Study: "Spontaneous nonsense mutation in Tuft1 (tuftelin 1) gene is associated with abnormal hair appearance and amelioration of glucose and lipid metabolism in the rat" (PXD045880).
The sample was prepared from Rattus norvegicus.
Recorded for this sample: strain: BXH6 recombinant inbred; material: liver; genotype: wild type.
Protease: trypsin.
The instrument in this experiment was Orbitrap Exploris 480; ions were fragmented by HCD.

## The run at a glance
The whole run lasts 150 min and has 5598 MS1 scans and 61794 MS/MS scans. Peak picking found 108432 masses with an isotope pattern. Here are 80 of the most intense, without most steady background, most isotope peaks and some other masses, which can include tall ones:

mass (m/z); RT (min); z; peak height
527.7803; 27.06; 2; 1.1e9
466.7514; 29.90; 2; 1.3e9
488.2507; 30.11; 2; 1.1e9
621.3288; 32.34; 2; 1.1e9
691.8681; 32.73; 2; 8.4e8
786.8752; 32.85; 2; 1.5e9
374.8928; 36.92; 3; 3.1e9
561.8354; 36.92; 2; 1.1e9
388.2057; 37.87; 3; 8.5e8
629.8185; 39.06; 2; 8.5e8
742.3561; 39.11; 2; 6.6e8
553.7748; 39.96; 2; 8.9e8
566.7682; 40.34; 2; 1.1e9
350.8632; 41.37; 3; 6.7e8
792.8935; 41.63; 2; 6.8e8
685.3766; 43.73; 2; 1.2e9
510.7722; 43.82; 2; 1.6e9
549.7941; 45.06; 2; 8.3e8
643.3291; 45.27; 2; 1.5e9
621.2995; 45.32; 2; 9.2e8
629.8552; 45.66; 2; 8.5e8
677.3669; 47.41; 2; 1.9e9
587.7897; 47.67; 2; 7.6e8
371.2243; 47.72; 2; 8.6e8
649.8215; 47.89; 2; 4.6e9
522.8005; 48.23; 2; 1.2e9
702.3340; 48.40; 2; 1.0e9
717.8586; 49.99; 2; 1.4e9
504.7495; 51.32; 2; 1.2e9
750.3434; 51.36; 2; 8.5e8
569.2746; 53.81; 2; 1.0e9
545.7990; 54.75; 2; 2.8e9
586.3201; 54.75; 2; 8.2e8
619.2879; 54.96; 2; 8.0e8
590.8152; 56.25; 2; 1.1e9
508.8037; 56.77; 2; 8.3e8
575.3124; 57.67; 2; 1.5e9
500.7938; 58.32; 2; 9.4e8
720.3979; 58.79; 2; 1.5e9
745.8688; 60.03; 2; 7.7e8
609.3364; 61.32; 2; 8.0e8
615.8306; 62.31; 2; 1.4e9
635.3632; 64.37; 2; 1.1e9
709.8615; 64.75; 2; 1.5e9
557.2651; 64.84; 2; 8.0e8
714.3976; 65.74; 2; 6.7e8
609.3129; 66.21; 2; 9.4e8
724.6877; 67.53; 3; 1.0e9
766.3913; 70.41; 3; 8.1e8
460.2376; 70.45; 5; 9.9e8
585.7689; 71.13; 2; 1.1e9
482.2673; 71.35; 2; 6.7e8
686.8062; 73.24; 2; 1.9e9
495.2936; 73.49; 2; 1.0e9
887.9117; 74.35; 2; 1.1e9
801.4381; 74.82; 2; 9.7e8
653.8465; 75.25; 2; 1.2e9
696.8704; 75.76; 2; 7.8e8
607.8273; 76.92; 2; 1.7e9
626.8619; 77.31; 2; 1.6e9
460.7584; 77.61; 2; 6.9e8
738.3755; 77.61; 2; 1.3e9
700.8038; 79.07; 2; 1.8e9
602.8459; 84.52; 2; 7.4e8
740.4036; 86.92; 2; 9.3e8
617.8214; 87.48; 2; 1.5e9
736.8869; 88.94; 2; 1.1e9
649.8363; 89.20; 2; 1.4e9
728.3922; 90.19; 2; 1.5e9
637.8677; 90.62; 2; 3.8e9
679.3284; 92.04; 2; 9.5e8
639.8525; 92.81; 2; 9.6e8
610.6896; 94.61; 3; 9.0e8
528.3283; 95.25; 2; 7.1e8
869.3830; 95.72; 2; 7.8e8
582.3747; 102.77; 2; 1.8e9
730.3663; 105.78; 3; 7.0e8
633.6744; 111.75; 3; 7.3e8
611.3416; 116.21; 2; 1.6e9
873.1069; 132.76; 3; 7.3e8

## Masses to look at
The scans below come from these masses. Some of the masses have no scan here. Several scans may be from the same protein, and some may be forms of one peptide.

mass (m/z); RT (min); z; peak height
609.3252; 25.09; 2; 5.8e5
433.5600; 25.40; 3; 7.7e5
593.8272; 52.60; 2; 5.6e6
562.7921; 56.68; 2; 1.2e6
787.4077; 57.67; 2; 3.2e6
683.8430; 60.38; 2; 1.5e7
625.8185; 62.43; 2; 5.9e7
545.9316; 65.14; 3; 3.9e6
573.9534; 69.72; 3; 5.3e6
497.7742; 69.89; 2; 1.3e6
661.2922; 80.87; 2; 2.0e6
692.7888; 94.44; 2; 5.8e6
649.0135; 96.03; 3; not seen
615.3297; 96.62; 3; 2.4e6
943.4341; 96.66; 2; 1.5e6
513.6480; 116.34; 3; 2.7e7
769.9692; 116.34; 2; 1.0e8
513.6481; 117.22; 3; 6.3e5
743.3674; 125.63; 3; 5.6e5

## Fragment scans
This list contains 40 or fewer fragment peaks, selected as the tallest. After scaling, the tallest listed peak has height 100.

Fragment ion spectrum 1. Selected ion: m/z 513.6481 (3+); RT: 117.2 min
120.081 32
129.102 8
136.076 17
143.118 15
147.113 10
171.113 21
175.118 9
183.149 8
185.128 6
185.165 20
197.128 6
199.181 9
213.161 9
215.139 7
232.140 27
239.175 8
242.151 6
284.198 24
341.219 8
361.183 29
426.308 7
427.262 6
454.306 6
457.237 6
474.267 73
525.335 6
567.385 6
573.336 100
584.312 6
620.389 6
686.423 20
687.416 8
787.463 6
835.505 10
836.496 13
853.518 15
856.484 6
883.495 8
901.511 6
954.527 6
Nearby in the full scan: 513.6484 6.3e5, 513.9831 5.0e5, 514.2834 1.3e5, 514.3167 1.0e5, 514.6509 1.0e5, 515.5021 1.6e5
Likeliest peptide: LGLLGLANTLVIEGR
Confidence: secure
Peak annotations: 175.12: y1; 232.14: y2; 361.18: y3; 474.27: y4; 573.34: y5; 686.42: y6; 787.46: y7; 901.51: y8; 171.11: b2; 284.20: b3; 454.31: b5; 567.39: b6; 853.52: b9; 457.24: y4-NH3; 883.50: y8-H2O; 954.53: y9-H2O; 835.51: b9-H2O; 836.50: b9-NH3; 143.12: a2; 426.31: a5; 185.13: internal-LA; 185.17: internal-LV-CO; 197.13: internal-TL-H2O; 213.16: internal-LV; 215.14: internal-TL; 242.15: internal-GLA; 341.22: internal-GLLG

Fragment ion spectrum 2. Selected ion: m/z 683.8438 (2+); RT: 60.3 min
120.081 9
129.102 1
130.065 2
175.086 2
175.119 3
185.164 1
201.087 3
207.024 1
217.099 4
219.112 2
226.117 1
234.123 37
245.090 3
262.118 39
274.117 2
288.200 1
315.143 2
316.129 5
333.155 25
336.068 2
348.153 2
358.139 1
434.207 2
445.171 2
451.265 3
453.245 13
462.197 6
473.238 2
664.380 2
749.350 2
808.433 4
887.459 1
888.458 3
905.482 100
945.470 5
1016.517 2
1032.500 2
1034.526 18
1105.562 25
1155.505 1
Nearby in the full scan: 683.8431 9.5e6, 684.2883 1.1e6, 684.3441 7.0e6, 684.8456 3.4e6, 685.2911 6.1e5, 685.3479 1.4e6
Likeliest peptide: NFAEPGSNVYLR
Confidence: secure
Peak annotations: 175.12: y1; 288.20: y2; 451.27: y3; 664.38: y5; 808.43: y7; 905.48: y8; 453.25: y8²⁺; 1034.53: y9; 1105.56: y10; 262.12: b2; 333.16: b3; 462.20: b4; 888.46: y8-NH3; 1016.52: y9-H2O; 245.09: b2-NH3; 315.14: b3-H2O; 316.13: b3-NH3; 445.17: b4-NH3; 234.12: a2; 201.09: internal-AE; 219.11: internal-FA; 348.15: internal-FAE; 120.08: F immonium
Likely co-fragmented peptide: C(mmts)GESPVWEEASK (2+, m/z 684.29): 207.02: b2; 336.07: b3; 749.35: y6; 945.47: y8; 1032.50: y9

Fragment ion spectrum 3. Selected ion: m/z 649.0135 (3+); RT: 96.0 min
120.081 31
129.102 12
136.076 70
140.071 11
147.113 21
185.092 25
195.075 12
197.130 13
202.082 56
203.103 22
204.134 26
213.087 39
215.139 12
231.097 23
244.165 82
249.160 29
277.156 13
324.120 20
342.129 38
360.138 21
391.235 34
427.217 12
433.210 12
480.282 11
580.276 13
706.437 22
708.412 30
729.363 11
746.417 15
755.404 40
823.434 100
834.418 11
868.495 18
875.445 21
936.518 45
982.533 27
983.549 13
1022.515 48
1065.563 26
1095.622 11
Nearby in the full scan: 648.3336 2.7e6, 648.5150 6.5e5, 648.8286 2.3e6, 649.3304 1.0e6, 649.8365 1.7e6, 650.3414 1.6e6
Likeliest peptide: VRPLNC(mmts)IVAVSQNMGIGK
Confidence: uncertain
Peak annotations: 147.11: y1; 204.13: y2; 834.42: y8; 729.36: b6; 129.10: y1-H2O; 120.08: b2-NH3²⁺
Likely co-fragmented peptide: SNLNIFQYIGK (2+, m/z 648.86): 202.08: b2; 480.28: y4; 755.40: y6; 868.50: y7; 982.53: y8; 1095.62: y9

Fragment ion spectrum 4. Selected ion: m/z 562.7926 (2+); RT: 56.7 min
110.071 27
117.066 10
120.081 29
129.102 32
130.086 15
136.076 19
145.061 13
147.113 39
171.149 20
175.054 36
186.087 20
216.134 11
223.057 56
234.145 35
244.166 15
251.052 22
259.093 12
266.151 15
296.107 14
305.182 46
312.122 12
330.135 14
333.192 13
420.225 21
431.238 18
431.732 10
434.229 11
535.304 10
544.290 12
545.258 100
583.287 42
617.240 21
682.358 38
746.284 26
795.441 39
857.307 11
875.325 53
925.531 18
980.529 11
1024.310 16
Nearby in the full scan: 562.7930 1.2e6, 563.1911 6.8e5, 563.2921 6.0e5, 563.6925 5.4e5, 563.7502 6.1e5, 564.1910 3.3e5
Likeliest peptide: GSGQLVYSWK
Confidence: secure
Peak annotations: 147.11: y1; 333.19: y2; 420.23: y3; 583.29: y4; 682.36: y5; 795.44: y6; 980.53: y8; 145.06: b2; 129.10: y1-H2O; 130.09: y1-NH3; 117.07: a2; 136.08: Y immonium

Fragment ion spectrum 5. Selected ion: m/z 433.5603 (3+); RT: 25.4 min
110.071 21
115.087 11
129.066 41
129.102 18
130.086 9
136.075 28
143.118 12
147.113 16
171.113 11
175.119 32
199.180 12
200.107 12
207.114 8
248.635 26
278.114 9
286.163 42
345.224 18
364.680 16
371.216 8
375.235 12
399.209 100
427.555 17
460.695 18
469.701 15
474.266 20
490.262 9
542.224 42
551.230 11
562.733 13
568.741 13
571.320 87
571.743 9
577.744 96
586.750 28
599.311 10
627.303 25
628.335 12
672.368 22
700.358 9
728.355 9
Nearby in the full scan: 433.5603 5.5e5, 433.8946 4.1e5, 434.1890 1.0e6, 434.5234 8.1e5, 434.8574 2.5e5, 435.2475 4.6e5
Likeliest peptide: RNQPMTPEAVR
Confidence: secure
Peak annotations: 175.12: y1; 345.22: y3; 474.27: y4; 571.32: y5; 286.16: y5²⁺; 672.37: y6; 399.21: b3; 200.11: b3²⁺; 248.64: b4²⁺; 627.30: b5; 728.36: b6; 364.68: b6²⁺; 371.22: a3; 599.31: a5; 700.36: a6; 427.56: parent-H2O³⁺; 143.12: internal-AV-CO; 171.11: internal-AV

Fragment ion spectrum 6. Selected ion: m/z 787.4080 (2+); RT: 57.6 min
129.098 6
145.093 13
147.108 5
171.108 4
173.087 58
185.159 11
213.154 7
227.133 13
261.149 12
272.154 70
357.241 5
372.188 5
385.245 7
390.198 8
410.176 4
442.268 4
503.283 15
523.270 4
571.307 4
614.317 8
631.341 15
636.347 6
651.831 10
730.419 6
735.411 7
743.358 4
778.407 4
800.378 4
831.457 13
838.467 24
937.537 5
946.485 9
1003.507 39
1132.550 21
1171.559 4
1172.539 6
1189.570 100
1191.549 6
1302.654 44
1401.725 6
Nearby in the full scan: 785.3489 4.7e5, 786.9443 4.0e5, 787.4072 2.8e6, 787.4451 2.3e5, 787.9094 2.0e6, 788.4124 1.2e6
Likeliest peptide: TAVLGEGDTVQLENK
Confidence: secure
Peak annotations: 390.20: y3; 503.28: y4; 631.34: y5; 831.46: y7; 946.49: y8; 1003.51: y9; 1132.55: y10; 1189.57: y11; 1302.65: y12; 651.83: y12²⁺; 1401.73: y13; 385.25: b4; 442.27: b5; 571.31: b6; 743.36: b8; 372.19: y3-H2O; 614.32: y5-NH3; 1171.56: y11-H2O; 1172.54: y11-NH3; 778.41: parent-H2O²⁺

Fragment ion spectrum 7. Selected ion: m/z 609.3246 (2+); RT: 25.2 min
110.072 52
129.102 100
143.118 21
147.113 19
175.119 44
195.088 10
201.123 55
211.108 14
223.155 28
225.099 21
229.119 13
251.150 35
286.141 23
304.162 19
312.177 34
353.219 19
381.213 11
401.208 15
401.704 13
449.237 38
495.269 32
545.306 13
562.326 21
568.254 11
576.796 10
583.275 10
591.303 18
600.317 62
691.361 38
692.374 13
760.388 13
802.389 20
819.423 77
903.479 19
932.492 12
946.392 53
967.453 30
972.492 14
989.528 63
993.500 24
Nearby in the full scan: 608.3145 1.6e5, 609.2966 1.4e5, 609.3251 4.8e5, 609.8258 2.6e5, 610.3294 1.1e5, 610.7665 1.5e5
Likeliest peptide: EVGIQEIHHR
Confidence: secure
Peak annotations: 175.12: y1; 312.18: y2; 449.24: y3; 562.33: y4; 691.36: y5; 819.42: y6; 989.53: y8; 495.27: y8²⁺; 229.12: b2; 286.14: b3; 802.39: y6-NH3; 401.21: y6-H2O²⁺; 401.70: y6-NH3²⁺; 972.49: y8-NH3; 211.11: b2-H2O; 381.21: b4-H2O; 201.12: a2; 600.32: parent-H2O²⁺; 223.16: internal-IH-CO; 251.15: internal-IH; 110.07: H immonium

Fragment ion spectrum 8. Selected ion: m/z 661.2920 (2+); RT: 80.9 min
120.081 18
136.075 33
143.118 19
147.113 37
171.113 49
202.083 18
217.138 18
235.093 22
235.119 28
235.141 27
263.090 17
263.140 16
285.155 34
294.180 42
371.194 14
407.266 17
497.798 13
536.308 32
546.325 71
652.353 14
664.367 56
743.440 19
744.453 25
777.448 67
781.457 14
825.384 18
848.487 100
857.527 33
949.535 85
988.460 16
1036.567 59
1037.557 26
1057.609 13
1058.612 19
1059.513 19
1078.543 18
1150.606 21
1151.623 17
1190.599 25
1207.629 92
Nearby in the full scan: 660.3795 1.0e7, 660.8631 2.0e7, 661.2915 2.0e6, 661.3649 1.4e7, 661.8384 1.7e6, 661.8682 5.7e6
Likeliest peptide: C(mmts)LAYDFYPQR
Confidence: probable
Peak annotations: 825.38: y6; 988.46: y7; 263.09: b2; 235.09: a2; 120.08: F immonium; 136.08: Y immonium

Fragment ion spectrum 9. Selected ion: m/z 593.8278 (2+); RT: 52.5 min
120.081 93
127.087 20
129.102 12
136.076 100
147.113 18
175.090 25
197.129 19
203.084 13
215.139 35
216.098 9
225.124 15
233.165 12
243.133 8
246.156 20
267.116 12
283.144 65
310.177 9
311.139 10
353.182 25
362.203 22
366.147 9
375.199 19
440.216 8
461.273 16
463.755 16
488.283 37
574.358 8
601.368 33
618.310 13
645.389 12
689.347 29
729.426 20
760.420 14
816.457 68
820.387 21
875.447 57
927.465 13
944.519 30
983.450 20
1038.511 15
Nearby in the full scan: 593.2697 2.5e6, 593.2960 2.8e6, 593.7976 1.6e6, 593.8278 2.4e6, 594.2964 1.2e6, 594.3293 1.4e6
Likeliest peptide: ELQSQILEAR
Confidence: secure
Peak annotations: 246.16: y2; 375.20: y3; 488.28: y4; 601.37: y5; 729.43: y6; 816.46: y7; 944.52: y8; 243.13: b2; 463.76: y8-H2O²⁺; 225.12: b2-H2O; 353.18: b3-H2O; 440.22: b4-H2O; 215.14: a2
Likely co-fragmented peptide: FYDDAIVSQK (2+, m/z 593.30): 147.11: y1; 311.14: b2; 362.20: y3; 461.27: y4; 574.36: y5; 645.39: y6; 760.42: y7; 875.45: y8; 1038.51: y9

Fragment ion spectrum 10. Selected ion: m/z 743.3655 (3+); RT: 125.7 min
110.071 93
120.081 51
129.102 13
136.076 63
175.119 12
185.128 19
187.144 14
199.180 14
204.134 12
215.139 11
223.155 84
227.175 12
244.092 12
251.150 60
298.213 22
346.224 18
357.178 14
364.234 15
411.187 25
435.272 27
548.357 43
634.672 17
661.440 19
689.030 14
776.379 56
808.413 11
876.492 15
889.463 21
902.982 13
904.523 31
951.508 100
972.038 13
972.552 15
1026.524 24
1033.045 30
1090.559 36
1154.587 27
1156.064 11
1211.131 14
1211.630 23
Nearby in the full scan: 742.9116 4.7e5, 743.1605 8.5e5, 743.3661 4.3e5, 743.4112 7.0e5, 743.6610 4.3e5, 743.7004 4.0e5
Likeliest peptide: GSADTTITISDEDFMEVVLGK
Confidence: uncertain
Peak annotations: 204.13: y2; 129.10: y1-H2O; 120.08: F immonium

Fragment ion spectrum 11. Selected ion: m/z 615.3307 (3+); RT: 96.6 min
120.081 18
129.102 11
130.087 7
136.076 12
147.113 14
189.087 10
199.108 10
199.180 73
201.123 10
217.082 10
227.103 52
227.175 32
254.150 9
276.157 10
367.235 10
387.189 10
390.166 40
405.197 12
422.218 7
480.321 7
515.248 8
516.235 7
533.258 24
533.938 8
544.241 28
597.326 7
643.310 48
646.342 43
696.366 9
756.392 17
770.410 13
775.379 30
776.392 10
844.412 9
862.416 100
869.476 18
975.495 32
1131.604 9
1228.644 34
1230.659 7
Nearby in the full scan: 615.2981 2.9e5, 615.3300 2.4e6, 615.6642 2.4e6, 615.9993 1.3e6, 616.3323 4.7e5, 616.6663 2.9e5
Likeliest peptide: LLPEYPGVLSEIQEEK
Confidence: secure
Peak annotations: 147.11: y1; 276.16: y2; 405.20: y3; 533.26: y4; 646.34: y5; 775.38: y6; 862.42: y7; 975.50: y8; 1131.60: y10; 1228.64: y11; 696.37: y12²⁺; 227.18: b2; 770.41: b7; 869.48: b8; 129.10: y1-H2O; 130.09: y1-NH3; 387.19: y3-H2O; 515.25: y4-H2O; 516.24: y4-NH3; 844.41: y7-H2O; 199.18: a2; 189.09: internal-SE-CO; 199.11: internal-PE-CO; 201.12: internal-LS; 217.08: internal-SE; 227.10: internal-PE; 254.15: internal-PGV; 367.24: internal-PGVL; 390.17: internal-PEY; 544.24: internal-PEYPG; 643.31: internal-PEYPGV; 136.08: Y immonium

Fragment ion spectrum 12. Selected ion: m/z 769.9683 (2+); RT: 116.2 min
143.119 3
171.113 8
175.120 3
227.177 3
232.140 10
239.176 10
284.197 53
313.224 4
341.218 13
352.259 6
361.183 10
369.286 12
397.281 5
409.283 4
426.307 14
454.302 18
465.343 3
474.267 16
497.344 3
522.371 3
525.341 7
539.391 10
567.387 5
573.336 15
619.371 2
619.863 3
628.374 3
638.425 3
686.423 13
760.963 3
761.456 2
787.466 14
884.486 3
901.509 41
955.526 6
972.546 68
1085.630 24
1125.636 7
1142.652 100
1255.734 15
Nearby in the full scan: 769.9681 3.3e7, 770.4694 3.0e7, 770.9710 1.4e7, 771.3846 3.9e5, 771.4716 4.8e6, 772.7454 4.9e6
Same neutral mass as scan 1, in a different charge state. Shared peaks include scan 1's y1, y2, y3, y4, y5, y6, y7 and y8.
Likeliest peptide: LGLLGLANTLVIEGR
Confidence: secure
Peak annotations: 175.12: y1; 232.14: y2; 361.18: y3; 474.27: y4; 573.34: y5; 686.42: y6; 787.47: y7; 901.51: y8; 972.55: y9; 1085.63: y10; 1142.65: y11; 1255.73: y12; 628.37: y12²⁺; 171.11: b2; 284.20: b3; 397.28: b4; 454.30: b5; 567.39: b6; 638.43: b7; 884.49: y8-NH3; 955.53: y9-NH3; 1125.64: y11-NH3; 619.37: y12-H2O²⁺; 619.86: y12-NH3²⁺; 143.12: a2; 369.29: a4; 426.31: a5; 539.39: a6; 760.96: parent-H2O²⁺; 761.46: parent-NH3²⁺; 227.18: internal-LL; 341.22: internal-GLLG

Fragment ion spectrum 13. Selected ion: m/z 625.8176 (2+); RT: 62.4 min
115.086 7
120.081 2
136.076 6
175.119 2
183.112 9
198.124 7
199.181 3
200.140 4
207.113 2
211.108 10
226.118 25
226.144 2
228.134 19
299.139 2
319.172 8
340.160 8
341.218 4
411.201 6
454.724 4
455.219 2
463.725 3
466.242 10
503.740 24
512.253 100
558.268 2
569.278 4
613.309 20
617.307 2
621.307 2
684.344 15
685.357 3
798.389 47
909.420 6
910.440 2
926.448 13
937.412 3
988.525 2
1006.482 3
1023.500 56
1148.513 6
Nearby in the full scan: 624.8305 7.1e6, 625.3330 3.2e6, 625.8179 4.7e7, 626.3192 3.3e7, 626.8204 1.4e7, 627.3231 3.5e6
Likeliest peptide: LNPQNAFFSGR
Confidence: secure
Peak annotations: 175.12: y1; 319.17: y3; 466.24: y4; 613.31: y5; 684.34: y6; 798.39: y7; 926.45: y8; 463.73: y8²⁺; 1023.50: y9; 512.25: y9²⁺; 569.28: y10²⁺; 228.13: b2; 909.42: y8-NH3; 454.72: y8-H2O²⁺; 455.22: y8-NH3²⁺; 1006.48: y9-NH3; 503.74: y9-NH3²⁺; 211.11: b2-NH3; 200.14: a2; 617.31: parent-NH3²⁺; 198.12: internal-PQ-CO; 226.12: internal-PQ; 340.16: internal-NPQ; 411.20: internal-PQNA; 558.27: internal-PQNAF; 120.08: F immonium

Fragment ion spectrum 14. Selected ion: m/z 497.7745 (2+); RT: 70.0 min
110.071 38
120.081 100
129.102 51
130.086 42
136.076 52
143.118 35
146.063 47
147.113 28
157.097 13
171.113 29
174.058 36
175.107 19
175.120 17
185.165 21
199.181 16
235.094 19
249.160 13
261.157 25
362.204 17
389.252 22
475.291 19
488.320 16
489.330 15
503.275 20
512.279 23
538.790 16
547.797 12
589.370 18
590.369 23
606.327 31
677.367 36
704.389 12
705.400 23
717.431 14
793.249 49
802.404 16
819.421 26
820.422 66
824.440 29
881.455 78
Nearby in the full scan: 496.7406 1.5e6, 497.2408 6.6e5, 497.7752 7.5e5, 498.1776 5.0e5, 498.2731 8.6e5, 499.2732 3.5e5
Likeliest peptide: IGFAMLTNK
Confidence: secure
Peak annotations: 147.11: y1; 261.16: y2; 362.20: y3; 475.29: y4; 606.33: y5; 677.37: y6; 824.44: y7; 881.46: y8; 171.11: b2; 129.10: y1-H2O; 130.09: y1-NH3; 143.12: a2; 120.08: F immonium

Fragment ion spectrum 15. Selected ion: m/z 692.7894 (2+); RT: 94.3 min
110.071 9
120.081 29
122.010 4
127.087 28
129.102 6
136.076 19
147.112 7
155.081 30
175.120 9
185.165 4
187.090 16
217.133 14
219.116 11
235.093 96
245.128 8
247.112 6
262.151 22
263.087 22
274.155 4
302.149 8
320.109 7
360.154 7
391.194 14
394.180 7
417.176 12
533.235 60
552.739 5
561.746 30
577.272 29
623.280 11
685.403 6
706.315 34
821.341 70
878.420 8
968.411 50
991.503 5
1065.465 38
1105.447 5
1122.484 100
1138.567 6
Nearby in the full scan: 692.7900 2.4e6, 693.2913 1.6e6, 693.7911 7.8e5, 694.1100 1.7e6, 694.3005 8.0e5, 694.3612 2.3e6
Likeliest peptide: C(mmts)LGPFDEWESR
Confidence: secure
Peak annotations: 175.12: y1; 262.15: y2; 391.19: y3; 577.27: y4; 706.32: y5; 821.34: y6; 968.41: y7; 1065.47: y8; 533.24: y8²⁺; 1122.48: y9; 561.75: y9²⁺; 263.09: b2; 320.11: b3; 552.74: y9-H2O²⁺; 122.01: a1; 235.09: a2; 127.09: internal-GP-CO; 155.08: internal-GP; 217.13: internal-PF-CO; 245.13: internal-PF; 302.15: internal-GPF; 360.15: internal-PFD; 417.18: internal-GPFD; 120.08: F immonium

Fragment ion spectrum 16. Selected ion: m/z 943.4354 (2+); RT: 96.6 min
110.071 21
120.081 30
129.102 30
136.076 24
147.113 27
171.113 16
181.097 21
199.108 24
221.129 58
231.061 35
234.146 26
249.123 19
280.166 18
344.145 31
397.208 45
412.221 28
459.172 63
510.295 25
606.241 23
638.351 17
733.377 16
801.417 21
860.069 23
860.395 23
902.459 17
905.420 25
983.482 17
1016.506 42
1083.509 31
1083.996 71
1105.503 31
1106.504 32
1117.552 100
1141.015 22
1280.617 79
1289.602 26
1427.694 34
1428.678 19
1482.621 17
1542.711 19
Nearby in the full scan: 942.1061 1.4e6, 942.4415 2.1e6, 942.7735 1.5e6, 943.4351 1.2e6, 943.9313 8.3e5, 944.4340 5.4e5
Likeliest peptide: DDLDFYTNTYQIYSK
Confidence: secure
Peak annotations: 147.11: y1; 234.15: y2; 397.21: y3; 510.30: y4; 638.35: y5; 801.42: y6; 902.46: y7; 1016.51: y8; 1117.55: y9; 1280.62: y10; 1427.69: y11; 1542.71: y12; 231.06: b2; 344.15: b3; 459.17: b4; 606.24: b5; 129.10: y1-H2O; 120.08: F immonium; 136.08: Y immonium

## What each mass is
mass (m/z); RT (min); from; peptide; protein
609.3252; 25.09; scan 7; EVGIQEIHHR; Elp3
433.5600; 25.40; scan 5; RNQPMTPEAVR; Hsd17b4
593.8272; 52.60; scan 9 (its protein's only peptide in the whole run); ELQSQILEAR; Dpm3 (rests on one peptide)
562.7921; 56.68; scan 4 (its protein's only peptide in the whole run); GSGQLVYSWK; Tapbpl (rests on one peptide)
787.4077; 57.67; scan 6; TAVLGEGDTVQLENK; Pir
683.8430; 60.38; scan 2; NFAEPGSNVYLR; Agl
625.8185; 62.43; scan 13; LNPQNAFFSGR; Hsd17b4
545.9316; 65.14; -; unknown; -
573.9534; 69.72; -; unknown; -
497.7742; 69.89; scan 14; IGFAMLTNK; Pros1
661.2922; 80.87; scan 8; C(mmts)LAYDFYPQR; Azgp1
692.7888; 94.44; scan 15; C(mmts)LGPFDEWESR; Agl
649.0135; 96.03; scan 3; VRPLNC(mmts)IVAVSQNMGIGK (uncertain); Dhfr, if the peptide is right
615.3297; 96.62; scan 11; LLPEYPGVLSEIQEEK; Dhfr
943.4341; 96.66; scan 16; DDLDFYTNTYQIYSK; Glyat
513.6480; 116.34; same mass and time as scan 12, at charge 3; LGLLGLANTLVIEGR; Hsd17b4
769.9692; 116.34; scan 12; LGLLGLANTLVIEGR; Hsd17b4
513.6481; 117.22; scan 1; LGLLGLANTLVIEGR; Hsd17b4
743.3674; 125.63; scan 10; GSADTTITISDEDFMEVVLGK (uncertain); Hsd17b4, if the peptide is right

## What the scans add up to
- Scans 1, 5, 12 and 13: 3 peptides of Peroxisomal multifunctional enzyme type 2 (Hsd17b4, P97852). These scans cover residues 169-183, 260-270 and 702-712 of its 735 residues. Scan 10 may belong here too.
- Scans 2 and 15: 2 peptides of Glycogen debranching enzyme (Agl, A6HVA9). These scans cover residues 136-146 and 470-481 of its 1532 residues.